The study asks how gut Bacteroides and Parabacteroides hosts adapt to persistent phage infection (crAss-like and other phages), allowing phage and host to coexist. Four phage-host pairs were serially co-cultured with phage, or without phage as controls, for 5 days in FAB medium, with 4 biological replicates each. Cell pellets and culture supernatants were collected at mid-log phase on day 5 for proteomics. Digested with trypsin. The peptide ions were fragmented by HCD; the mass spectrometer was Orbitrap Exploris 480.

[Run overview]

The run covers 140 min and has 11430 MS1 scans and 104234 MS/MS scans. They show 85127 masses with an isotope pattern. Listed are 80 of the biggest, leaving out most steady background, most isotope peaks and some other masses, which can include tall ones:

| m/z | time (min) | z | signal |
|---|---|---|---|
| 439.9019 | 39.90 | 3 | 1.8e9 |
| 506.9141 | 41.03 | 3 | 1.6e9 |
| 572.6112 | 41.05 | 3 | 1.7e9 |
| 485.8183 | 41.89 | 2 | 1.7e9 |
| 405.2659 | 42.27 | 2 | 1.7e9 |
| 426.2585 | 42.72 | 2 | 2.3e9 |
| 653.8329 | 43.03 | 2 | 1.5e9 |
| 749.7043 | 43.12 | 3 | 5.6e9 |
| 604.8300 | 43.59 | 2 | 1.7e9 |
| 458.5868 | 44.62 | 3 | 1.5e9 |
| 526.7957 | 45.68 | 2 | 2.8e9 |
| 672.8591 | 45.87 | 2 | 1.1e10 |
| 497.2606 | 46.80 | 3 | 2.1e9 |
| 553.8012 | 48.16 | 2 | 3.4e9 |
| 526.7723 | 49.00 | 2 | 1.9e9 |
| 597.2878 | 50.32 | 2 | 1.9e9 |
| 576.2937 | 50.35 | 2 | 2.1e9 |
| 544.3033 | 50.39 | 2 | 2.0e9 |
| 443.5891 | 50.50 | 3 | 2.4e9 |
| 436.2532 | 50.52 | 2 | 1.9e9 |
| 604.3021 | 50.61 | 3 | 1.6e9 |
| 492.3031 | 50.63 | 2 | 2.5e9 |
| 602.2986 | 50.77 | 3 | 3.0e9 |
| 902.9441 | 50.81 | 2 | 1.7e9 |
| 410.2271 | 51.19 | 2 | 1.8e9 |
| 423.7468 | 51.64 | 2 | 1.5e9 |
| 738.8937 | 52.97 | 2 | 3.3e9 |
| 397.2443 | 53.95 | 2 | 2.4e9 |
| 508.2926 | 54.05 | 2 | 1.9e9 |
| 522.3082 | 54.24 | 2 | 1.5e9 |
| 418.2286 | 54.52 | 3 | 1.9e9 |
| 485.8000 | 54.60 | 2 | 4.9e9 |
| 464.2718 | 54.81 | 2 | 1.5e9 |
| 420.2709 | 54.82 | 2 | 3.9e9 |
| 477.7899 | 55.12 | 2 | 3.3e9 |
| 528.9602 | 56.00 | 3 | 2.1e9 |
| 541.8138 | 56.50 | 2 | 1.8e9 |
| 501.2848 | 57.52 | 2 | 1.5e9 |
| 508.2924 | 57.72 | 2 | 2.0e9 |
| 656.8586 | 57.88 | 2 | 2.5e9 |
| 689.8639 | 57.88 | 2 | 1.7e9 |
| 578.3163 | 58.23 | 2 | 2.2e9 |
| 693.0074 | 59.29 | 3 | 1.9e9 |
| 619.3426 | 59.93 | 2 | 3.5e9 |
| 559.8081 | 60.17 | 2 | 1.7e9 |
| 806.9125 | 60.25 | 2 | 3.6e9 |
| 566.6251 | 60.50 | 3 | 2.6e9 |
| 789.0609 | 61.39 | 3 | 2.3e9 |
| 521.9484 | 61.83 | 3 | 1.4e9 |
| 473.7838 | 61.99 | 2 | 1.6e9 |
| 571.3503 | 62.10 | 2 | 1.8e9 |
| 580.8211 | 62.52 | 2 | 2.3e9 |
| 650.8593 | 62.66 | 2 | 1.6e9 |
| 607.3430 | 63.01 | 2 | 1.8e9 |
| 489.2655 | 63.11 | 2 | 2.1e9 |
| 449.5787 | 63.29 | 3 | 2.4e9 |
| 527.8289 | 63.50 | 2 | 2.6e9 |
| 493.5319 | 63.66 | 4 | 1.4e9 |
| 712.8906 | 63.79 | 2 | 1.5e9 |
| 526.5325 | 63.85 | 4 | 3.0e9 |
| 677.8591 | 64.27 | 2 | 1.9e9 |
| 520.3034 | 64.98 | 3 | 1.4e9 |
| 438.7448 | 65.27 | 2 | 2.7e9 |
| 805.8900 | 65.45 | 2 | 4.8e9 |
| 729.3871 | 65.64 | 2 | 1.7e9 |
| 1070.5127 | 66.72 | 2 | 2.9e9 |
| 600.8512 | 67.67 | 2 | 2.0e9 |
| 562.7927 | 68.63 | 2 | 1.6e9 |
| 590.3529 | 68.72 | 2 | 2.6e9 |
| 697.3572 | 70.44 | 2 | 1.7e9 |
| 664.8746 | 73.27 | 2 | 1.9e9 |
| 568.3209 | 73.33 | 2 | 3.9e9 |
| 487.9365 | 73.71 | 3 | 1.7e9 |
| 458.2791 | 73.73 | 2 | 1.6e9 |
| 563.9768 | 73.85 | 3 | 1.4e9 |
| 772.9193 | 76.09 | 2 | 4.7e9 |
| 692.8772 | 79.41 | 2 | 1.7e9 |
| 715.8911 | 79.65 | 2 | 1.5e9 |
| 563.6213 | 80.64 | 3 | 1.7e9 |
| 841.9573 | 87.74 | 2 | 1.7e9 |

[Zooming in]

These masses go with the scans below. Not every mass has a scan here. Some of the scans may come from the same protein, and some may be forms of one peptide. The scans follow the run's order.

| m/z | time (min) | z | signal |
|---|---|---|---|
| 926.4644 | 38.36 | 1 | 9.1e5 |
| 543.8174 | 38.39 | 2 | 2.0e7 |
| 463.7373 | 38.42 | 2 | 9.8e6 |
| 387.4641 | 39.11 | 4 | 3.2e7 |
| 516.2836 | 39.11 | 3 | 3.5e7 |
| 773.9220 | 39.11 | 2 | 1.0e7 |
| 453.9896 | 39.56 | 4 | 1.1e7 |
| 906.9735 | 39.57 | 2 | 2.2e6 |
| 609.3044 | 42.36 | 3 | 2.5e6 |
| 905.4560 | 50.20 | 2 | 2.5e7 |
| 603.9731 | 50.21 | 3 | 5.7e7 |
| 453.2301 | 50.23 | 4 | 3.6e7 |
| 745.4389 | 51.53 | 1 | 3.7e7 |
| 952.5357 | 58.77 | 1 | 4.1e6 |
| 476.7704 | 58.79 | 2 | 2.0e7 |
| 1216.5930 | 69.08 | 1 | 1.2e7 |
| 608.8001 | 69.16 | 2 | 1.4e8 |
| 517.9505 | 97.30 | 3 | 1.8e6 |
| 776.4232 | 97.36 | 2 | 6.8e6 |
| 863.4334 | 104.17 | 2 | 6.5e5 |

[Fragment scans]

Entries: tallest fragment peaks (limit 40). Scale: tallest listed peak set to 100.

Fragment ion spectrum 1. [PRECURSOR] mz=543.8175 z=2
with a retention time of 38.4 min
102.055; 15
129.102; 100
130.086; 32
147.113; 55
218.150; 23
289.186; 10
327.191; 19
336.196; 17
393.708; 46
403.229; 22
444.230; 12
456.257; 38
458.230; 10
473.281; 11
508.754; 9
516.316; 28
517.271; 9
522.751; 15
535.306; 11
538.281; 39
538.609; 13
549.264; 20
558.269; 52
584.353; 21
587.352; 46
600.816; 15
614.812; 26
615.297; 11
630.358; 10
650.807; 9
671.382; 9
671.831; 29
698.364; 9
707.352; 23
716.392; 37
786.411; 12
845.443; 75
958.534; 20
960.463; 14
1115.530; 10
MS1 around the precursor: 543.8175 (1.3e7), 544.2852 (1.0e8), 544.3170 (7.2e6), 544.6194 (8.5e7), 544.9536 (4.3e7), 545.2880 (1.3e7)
First choice: KLSQIVENR
Probability correct: 90%
Protein: DUF695 domain-containing protein (EAJ06_05905, A0A4Q5HG88, Bacteroides intestinalis)
Interpreted peaks: imm(E) (102.055), y4 (517.271), p-NH3^2 (535.306), y5 (630.358), y7 (845.443), y8 (958.534)
Another precursor seems to contribute: ARLDKSDEEAINAAK [z=3] - y1 (147.113), y2 (218.150), y3 (289.186), y4 (403.229), b4 (456.257), y5 (516.316), b5 (584.353), y6 (587.352), b6 (671.382), y7 (716.392), b7 (786.411), y9 (960.463), b10 (1115.530)

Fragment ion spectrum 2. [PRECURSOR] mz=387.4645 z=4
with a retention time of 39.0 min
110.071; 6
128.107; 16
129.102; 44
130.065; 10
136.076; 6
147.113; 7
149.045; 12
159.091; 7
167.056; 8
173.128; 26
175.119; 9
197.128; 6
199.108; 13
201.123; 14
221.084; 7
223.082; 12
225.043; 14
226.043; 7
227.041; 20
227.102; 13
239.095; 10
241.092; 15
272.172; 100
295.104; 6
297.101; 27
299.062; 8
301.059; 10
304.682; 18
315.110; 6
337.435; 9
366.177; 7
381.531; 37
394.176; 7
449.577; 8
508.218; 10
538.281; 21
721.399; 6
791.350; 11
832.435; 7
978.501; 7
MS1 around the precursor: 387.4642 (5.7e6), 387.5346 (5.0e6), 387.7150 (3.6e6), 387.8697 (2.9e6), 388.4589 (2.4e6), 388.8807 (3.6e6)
First choice: VTPEQGAVKHIDPR
Probability correct: 60%
Protein: NIF system FeS cluster assembly NifU N-terminal domain-containing protein (HMPREF2531_00986, A0A139LRU6, Bacteroides intestinalis), if the peptide is right
Interpreted peaks: imm(H) (110.071), a2 (173.128), y1 (175.119), b2 (201.123), y2 (272.172), y12^4 (337.435), HID internal (366.177), y12^3 (449.577)

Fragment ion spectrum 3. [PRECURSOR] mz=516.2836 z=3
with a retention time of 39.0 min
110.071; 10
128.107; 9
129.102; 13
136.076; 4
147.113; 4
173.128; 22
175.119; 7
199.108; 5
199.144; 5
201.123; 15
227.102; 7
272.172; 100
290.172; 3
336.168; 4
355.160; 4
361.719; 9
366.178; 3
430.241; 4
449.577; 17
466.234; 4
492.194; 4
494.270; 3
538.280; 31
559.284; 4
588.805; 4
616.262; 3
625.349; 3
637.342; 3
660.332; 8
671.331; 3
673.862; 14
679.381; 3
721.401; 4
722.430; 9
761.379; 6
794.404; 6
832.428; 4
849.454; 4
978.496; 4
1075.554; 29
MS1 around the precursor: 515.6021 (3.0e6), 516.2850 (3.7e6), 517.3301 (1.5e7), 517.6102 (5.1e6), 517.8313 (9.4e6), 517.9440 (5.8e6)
First choice: VTPEQGAVKHIDPR
Probability correct: 90%
Protein: NIF system FeS cluster assembly NifU N-terminal domain-containing protein (HMPREF2531_00986, A0A139LRU6, Bacteroides intestinalis)
Interpreted peaks: imm(H) (110.071), a2 (173.128), y1 (175.119), TP internal (199.108), b2 (201.123), PE internal (227.102), y2 (272.172), PEQ internal (355.160), HID internal (366.178), y12^3 (449.577), KHID internal (494.270), y5 (637.342), y12^2 (673.862)
Another precursor seems to contribute: VGRNPM[Oxidation]ITTEAPSR [z=3] - y4 (430.241), y5 (559.284), y6 (660.332), b6 (671.331), y7 (761.379)

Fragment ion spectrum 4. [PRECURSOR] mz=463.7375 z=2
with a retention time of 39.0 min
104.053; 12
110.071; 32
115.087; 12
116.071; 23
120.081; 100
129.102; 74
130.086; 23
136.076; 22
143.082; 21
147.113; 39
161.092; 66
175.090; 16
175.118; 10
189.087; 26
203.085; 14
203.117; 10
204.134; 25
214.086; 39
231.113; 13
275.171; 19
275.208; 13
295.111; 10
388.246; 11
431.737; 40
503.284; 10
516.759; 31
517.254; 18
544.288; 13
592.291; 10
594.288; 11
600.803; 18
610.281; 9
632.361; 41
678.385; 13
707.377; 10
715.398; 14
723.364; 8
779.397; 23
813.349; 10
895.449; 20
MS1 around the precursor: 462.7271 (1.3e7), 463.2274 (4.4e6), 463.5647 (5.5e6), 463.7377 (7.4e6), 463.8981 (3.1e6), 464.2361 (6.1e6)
First choice: FM[Oxidation]DEIKK
Probability correct: 99%
Protein: NIF system FeS cluster assembly NifU N-terminal domain-containing protein (HMPREF2531_00986, A0A139LRU6, Bacteroides intestinalis)
Interpreted peaks: imm(M) (104.053), imm(F) (120.081), y1-H2O (129.102), y1-NH3 (130.086), y1 (147.113), b2-CH4SO (231.113), y2 (275.208), b2 (295.111), p-CH4SO^2 (431.737), y5 (632.361), y6-CH4SO (715.398), y6 (779.397)

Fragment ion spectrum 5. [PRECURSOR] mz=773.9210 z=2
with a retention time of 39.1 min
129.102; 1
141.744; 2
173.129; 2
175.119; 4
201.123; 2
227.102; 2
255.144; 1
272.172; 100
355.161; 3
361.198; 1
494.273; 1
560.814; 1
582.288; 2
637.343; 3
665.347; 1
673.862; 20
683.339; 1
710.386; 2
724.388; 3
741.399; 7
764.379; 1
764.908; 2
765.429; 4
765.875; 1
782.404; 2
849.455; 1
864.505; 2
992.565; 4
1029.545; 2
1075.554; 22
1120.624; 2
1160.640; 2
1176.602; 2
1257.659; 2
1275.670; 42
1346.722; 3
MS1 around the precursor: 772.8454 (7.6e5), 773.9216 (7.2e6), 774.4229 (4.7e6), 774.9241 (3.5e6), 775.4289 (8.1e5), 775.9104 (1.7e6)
Same neutral mass as scan 3, in a different charge state and at about the same time. The peaks in common include scan 3's b2, y1, y2, y5 and y12^2.
First choice: VTPEQGAVKHIDPR
Probability correct: 99%
Protein: NIF system FeS cluster assembly NifU N-terminal domain-containing protein (HMPREF2531_00986, A0A139LRU6, Bacteroides intestinalis)
Interpreted peaks: a2 (173.129), y1 (175.119), b2 (201.123), PE internal (227.102), y2-NH3 (255.144), y2 (272.172), PEQ internal (355.161), KHID internal (494.273), y10^2 (560.814), PEQGAV internal (582.288), y5 (637.343), y12-NH3^2 (665.347), y12^2 (673.862), b7 (683.339), y13^2 (724.388), p-H2O^2 (764.908), b8 (782.404), y7 (864.505), y9 (992.565), b10-H2O (1029.545), y10 (1120.624), b11 (1160.640), b12-H2O (1257.659), b12 (1275.670), y12 (1346.722)

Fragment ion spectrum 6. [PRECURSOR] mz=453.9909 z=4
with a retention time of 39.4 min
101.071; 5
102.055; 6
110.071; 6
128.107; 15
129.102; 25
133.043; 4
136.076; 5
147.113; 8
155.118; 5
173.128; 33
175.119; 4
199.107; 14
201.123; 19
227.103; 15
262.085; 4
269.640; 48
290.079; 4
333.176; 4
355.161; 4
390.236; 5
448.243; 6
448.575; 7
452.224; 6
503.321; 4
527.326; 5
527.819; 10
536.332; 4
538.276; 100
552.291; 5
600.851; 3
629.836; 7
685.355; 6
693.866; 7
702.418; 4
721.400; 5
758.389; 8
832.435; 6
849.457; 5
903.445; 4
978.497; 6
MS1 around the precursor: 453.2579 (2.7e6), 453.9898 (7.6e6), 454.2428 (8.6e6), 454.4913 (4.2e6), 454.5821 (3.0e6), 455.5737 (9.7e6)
Relative to scan 3, the neutral mass is about 266.11 Da heavier. Shared peaks include that scan's b2. Shifted by that mass: that scan's y2 to 538.276 (y4 here), y5 to 903.445 (y7 here).
First choice: VTPEQGAVKHIDPRHE
Probability correct: 90%
Protein: NIF system FeS cluster assembly NifU N-terminal domain-containing protein (HMPREF2531_00986, A0A139LRU6, Bacteroides intestinalis)
Interpreted peaks: imm(Q) (101.071), imm(E) (102.055), imm(H) (110.071), a2 (173.128), TP internal (199.107), b2 (201.123), PE internal (227.103), y4^2 (269.640), PEQ internal (355.161), y7^2 (452.224), y4 (538.276), y11^2 (629.836), y12-NH3^2 (685.355), y12^2 (693.866), y13^2 (758.389), y7 (903.445)

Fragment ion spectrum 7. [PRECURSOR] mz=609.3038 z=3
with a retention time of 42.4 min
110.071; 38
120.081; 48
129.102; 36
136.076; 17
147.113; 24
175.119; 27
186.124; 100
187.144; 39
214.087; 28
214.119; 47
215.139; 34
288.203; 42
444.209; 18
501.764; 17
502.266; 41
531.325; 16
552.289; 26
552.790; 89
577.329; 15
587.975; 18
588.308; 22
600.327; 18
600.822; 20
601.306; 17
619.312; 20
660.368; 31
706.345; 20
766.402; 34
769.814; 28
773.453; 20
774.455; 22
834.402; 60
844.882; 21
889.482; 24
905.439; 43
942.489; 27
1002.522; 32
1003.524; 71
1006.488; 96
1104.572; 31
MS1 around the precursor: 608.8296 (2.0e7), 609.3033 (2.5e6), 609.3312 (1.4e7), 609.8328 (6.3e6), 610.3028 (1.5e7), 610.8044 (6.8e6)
First choice: FM[Oxidation]DEIKKGTDANEALK
Probability correct: 60%
Protein: NIF system FeS cluster assembly NifU N-terminal domain-containing protein (HMPREF2531_00986, A0A139LRU6, Bacteroides intestinalis), if the peptide is right
Interpreted peaks: imm(F) (120.081), y1-H2O (129.102), y1 (147.113), p-CH4SO^3 (587.975), p-CH4SO^3 M+1 (588.308), y14^2 (766.402)
Another precursor seems to contribute: ITNDIELKDR [z=2] - y1 (175.119), b2 (215.139), b4 (444.209), y4 (531.325), y5 (660.368), y6 (773.453), y8 (1002.522)

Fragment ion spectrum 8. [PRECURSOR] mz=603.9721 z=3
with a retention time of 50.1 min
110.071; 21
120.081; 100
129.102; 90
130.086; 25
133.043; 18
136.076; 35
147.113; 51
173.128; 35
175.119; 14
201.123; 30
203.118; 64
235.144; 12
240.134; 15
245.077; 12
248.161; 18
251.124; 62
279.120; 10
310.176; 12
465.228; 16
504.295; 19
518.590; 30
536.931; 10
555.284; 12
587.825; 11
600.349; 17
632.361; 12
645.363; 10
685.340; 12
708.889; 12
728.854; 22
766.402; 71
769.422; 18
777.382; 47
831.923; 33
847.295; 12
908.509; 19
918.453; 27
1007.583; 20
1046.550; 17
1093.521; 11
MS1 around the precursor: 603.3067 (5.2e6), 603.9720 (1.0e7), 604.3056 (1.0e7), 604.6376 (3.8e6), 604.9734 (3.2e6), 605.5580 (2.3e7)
First choice: FMDEIKKGTDANEALK
Probability correct: 99%
Protein: NIF system FeS cluster assembly NifU N-terminal domain-containing protein (HMPREF2531_00986, A0A139LRU6, Bacteroides intestinalis)
Interpreted peaks: imm(F) (120.081), y1-H2O (129.102), y1-NH3 (130.086), y1 (147.113), a2 (251.124), b2 (279.120), y11^2 (587.825), y6 (645.363), y13^2 (708.889), y14^2 (766.402), y15^2 (831.923), y9 (918.453), y10 (1046.550)

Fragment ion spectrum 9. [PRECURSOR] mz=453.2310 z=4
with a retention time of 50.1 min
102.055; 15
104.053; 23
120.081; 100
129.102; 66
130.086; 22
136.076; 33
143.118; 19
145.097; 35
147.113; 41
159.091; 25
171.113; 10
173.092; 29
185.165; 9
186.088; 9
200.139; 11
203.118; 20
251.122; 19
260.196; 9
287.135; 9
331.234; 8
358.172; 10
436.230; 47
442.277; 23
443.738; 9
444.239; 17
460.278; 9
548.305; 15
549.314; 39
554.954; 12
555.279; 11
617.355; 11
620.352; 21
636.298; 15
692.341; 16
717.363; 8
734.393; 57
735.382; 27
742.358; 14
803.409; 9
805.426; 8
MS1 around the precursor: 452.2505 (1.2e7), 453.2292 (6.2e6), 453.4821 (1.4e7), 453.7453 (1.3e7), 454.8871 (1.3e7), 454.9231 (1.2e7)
First choice: FMDEIKKGTDANEALK
Probability correct: 90%
Protein: NIF system FeS cluster assembly NifU N-terminal domain-containing protein (HMPREF2531_00986, A0A139LRU6, Bacteroides intestinalis)
Interpreted peaks: imm(E) (102.055), imm(M) (104.053), imm(F) (120.081), y1-H2O (129.102), y1-NH3 (130.086), y1 (147.113), a2 (251.122), y2 (260.196), y3 (331.234), y4 (460.278), y15^3 (554.954), b15^3 (555.279), y7-H2O (742.358)

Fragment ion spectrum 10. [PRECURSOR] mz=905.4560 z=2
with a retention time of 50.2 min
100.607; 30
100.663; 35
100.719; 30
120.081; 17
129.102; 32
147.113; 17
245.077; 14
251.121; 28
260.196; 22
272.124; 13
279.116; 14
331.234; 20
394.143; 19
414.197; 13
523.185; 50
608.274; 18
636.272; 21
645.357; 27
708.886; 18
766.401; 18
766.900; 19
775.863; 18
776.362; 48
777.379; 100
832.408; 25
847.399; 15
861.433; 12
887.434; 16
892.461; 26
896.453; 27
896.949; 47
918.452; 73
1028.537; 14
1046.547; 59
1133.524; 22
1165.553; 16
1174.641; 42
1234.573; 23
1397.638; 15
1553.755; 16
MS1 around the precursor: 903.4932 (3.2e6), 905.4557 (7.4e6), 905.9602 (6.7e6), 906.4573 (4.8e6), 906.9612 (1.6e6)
The same neutral mass as scan 9, at another charge and at about the same time. The peaks in common include that scan's y1, y2 and y3.
First choice: FMDEIKKGTDANEALK
Probability correct: 99%
Protein: NIF system FeS cluster assembly NifU N-terminal domain-containing protein (HMPREF2531_00986, A0A139LRU6, Bacteroides intestinalis)
Interpreted peaks: imm(F) (120.081), y1-H2O (129.102), y1 (147.113), DE internal (245.077), a2 (251.121), y2 (260.196), b2 (279.116), y3 (331.234), b3 (394.143), b4 (523.185), a5 (608.274), b5 (636.272), y6 (645.357), y13^2 (708.886), y14^2 (766.401), y14^2 M+1 (766.900), b14^2 (775.863), b15^2 (832.408), y8 (861.433), b7 (892.461), p-H2O^2 (896.453), p-NH3^2 (896.949), y9 (918.452), y10-H2O (1028.537), y10 (1046.547), b10 (1165.553), y11 (1174.641)

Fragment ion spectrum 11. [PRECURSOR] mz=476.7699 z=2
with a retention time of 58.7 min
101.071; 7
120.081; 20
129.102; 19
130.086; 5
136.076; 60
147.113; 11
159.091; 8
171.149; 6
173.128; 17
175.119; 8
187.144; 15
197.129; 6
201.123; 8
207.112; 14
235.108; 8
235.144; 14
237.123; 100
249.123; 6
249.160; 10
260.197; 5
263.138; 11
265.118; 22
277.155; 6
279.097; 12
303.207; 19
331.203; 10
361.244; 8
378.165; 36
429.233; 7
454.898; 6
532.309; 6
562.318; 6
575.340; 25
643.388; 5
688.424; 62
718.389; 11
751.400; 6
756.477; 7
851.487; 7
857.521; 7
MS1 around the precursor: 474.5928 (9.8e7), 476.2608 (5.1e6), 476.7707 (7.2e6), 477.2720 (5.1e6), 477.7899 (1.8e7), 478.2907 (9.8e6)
First choice: TYIVDTLK
Probability correct: 99%
Protein: DUF695 domain-containing protein (EAJ06_05905, A0A4Q5HG88, Bacteroides intestinalis)
Interpreted peaks: y1-H2O (129.102), y1-NH3 (130.086), imm(Y) (136.076), y1 (147.113), a2 (237.123), YI-CO internal (249.160), y2 (260.197), b2 (265.118), YI internal (277.155), y3 (361.244), IVDT internal (429.233), y5 (575.340), y6 (688.424), y7 (851.487)

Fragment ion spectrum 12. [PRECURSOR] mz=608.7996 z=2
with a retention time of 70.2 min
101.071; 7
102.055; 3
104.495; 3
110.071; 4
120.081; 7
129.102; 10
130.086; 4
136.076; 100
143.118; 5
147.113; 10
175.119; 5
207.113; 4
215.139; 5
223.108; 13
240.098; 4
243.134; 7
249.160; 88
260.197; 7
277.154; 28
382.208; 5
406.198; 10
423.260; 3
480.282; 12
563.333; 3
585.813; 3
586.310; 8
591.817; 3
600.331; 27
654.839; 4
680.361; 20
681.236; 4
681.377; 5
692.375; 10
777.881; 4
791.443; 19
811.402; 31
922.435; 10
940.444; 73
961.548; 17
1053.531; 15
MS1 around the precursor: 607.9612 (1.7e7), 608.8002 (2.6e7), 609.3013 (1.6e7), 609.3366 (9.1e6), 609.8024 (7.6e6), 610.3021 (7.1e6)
First choice: YLEMAEGYIK
Probability correct: 99%
Protein: NIF system FeS cluster assembly NifU N-terminal domain-containing protein (HMPREF2531_00986, A0A139LRU6, Bacteroides intestinalis)
Interpreted peaks: imm(E) (102.055), y1-H2O (129.102), y1-NH3 (130.086), imm(Y) (136.076), y1 (147.113), LE-CO internal (215.139), LE internal (243.134), a2 (249.160), y2 (260.197), b2 (277.154), b3 (406.198), y3 (423.260), y4 (480.282), y6 (680.361), y7 (811.402), y8-H2O (922.435), y8 (940.444), y9 (1053.531)
Another precursor seems to contribute: QQGIVEQFIR [z=2] - y1 (175.119), y4 (563.333), y5 (692.375), y6 (791.443), y8 (961.548)

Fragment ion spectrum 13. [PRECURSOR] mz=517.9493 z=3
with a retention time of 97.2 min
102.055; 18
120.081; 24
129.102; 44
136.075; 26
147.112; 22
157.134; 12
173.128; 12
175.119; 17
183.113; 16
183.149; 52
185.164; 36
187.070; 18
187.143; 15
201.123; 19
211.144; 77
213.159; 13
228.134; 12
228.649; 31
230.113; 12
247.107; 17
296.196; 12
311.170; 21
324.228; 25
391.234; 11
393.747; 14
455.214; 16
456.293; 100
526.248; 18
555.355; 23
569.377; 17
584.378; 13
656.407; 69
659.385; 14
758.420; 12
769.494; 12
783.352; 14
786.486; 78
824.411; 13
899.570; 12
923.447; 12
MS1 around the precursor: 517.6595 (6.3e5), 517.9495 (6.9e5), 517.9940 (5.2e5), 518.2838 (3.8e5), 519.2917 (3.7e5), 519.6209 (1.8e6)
First choice: ADAPLEDAISLPALR
Probability correct: 90%
Protein: DUF695 domain-containing protein (EAJ06_05905, A0A4Q5HG88, Bacteroides intestinalis)
Interpreted peaks: imm(E) (102.055), y1 (175.119), b2 (187.070), y4^2 (228.649), a3 (230.113), PLED internal (455.214), y4 (456.293), PLEDA internal (526.248), y5 (569.377), y6 (656.407), y7 (769.494), b8 (783.352)
Another precursor seems to contribute: AGVTIPIIPGIKPFK [z=3] - y1 (147.112), b3 (228.134), y3 (391.234), y7 (786.486), y8 (899.570)

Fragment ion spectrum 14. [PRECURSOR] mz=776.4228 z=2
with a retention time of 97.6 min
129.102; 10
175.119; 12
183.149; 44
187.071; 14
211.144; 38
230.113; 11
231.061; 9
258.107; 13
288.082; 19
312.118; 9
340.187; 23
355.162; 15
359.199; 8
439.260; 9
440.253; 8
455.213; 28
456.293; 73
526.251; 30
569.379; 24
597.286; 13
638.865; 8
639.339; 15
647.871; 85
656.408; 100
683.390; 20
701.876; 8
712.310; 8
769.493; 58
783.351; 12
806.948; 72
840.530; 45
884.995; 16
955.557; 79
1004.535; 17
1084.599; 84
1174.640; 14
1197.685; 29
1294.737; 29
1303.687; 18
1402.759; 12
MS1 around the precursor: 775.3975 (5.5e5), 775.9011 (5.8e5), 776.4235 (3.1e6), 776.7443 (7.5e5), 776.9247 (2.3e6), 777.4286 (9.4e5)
The same neutral mass as scan 13, in a different charge state and at about the same time. The peaks in common include that scan's b2, b8, y1, y4, y5, y6 and y7.
First choice: ADAPLEDAISLPALR
Probability correct: 99%
Protein: DUF695 domain-containing protein (EAJ06_05905, A0A4Q5HG88, Bacteroides intestinalis)
Interpreted peaks: y1 (175.119), PL-CO internal (183.149), b2 (187.071), PL internal (211.144), a3 (230.113), b3 (258.107), PLE internal (340.187), b4 (355.162), PLED internal (455.213), y4 (456.293), PLEDA internal (526.251), y5 (569.379), b6 (597.286), y12-H2O^2 (638.865), PLEDAI internal (639.339), y12^2 (647.871), y6 (656.408), y13^2 (683.390), b7 (712.310), y7 (769.493), b8 (783.351), y8 (840.530), y9 (955.557), y10 (1084.599), y11 (1197.685), y12 (1294.737)

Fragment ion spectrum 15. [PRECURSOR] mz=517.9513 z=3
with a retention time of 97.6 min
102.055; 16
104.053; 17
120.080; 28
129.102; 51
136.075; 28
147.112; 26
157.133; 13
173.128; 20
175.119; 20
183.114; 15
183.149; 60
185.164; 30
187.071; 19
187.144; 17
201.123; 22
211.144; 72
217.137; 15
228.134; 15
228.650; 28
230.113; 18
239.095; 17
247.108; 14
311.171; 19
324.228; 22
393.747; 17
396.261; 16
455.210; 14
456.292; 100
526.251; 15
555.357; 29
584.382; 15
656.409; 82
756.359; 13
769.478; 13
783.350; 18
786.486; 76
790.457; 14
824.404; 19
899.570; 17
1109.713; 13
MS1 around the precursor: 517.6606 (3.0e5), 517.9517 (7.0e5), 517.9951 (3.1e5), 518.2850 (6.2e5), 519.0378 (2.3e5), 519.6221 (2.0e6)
Same neutral mass as scan 14, in a different charge state and at about the same time. Recurring here: that scan's b2, b8, y1, y4 and y6.
First choice: ADAPLEDAISLPALR
Probability correct: 90%
Protein: DUF695 domain-containing protein (EAJ06_05905, A0A4Q5HG88, Bacteroides intestinalis)
Interpreted peaks: imm(E) (102.055), y1 (175.119), b2 (187.071), y4^2 (228.650), a3 (230.113), PLED internal (455.210), y4 (456.292), PLEDA internal (526.251), y6 (656.409), b8 (783.350)
Another precursor seems to contribute: AGVTIPIIPGIKPFK [z=3] - y1 (147.112), b3 (228.134), y7 (786.486), y8 (899.570), y10 (1109.713)

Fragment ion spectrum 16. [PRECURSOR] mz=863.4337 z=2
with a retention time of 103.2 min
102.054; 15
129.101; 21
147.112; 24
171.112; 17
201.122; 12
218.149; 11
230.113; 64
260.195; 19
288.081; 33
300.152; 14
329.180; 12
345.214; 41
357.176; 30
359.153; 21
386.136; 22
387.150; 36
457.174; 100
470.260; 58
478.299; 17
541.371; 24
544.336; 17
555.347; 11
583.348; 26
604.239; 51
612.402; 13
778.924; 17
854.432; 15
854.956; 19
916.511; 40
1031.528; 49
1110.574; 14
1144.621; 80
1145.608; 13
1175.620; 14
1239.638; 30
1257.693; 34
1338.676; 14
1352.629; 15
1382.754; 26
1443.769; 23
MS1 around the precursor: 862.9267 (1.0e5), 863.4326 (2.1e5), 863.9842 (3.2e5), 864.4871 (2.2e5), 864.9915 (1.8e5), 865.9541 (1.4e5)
First choice: no peptide assigned
A peptide near this m/z would explain some peaks: GIIDAILDGSIDKAPTK [z=2] - y1 (147.112), b2 (171.112), y3 (345.214), b5 (470.260), b6 (583.348), y9 (916.511), y11 (1144.621), b14 (1382.754), y14 (1443.769)

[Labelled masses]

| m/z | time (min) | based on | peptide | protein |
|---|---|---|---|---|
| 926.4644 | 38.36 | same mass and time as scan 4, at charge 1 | FM[Oxidation]DEIKK | NIF system FeS cluster assembly NifU N-terminal domain-containing protein (A0A139LRU6) |
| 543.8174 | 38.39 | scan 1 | KLSQIVENR | DUF695 domain-containing protein (A0A4Q5HG88) |
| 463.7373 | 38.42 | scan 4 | FM[Oxidation]DEIKK | NIF system FeS cluster assembly NifU N-terminal domain-containing protein (A0A139LRU6) |
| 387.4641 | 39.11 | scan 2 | VTPEQGAVKHIDPR (uncertain) | NIF system FeS cluster assembly NifU N-terminal domain-containing protein (A0A139LRU6), if the peptide is right |
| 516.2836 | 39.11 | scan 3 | VTPEQGAVKHIDPR | NIF system FeS cluster assembly NifU N-terminal domain-containing protein (A0A139LRU6) |
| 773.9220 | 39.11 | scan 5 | VTPEQGAVKHIDPR | NIF system FeS cluster assembly NifU N-terminal domain-containing protein (A0A139LRU6) |
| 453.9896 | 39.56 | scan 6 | VTPEQGAVKHIDPRHE | NIF system FeS cluster assembly NifU N-terminal domain-containing protein (A0A139LRU6) |
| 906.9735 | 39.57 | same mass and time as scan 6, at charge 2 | VTPEQGAVKHIDPRHE | NIF system FeS cluster assembly NifU N-terminal domain-containing protein (A0A139LRU6) |
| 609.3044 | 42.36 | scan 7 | FM[Oxidation]DEIKKGTDANEALK (uncertain) | NIF system FeS cluster assembly NifU N-terminal domain-containing protein (A0A139LRU6), if the peptide is right |
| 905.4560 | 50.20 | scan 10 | FMDEIKKGTDANEALK | NIF system FeS cluster assembly NifU N-terminal domain-containing protein (A0A139LRU6) |
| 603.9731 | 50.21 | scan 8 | FMDEIKKGTDANEALK | NIF system FeS cluster assembly NifU N-terminal domain-containing protein (A0A139LRU6) |
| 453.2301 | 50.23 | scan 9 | FMDEIKKGTDANEALK | NIF system FeS cluster assembly NifU N-terminal domain-containing protein (A0A139LRU6) |
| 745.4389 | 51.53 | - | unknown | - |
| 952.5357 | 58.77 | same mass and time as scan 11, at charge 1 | TYIVDTLK | DUF695 domain-containing protein (A0A4Q5HG88) |
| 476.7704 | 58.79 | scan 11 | TYIVDTLK | DUF695 domain-containing protein (A0A4Q5HG88) |
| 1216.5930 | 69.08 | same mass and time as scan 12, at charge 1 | YLEMAEGYIK | NIF system FeS cluster assembly NifU N-terminal domain-containing protein (A0A139LRU6) |
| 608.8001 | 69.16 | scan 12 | YLEMAEGYIK | NIF system FeS cluster assembly NifU N-terminal domain-containing protein (A0A139LRU6) |
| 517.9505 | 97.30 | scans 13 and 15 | ADAPLEDAISLPALR | DUF695 domain-containing protein (A0A4Q5HG88) |
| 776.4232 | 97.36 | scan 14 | ADAPLEDAISLPALR | DUF695 domain-containing protein (A0A4Q5HG88) |
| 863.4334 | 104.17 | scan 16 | unknown | - |

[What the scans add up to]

- Scans 1, 11, 13, 14 and 15: 3 peptides of DUF695 domain-containing protein (EAJ06_05905, A0A4Q5HG88, Bacteroides intestinalis). These scans cover residues 40-48 and 194-216 of its 383 residues.
- Scans 3, 4, 5, 6, 8, 9, 10 and 12: 5 peptides of NIF system FeS cluster assembly NifU N-terminal domain-containing protein (HMPREF2531_00986, A0A139LRU6, Bacteroides intestinalis). These scans cover residues 164-173, 194-209 and 218-233 of its 233 residues. Scans 2 and 7 may belong here too.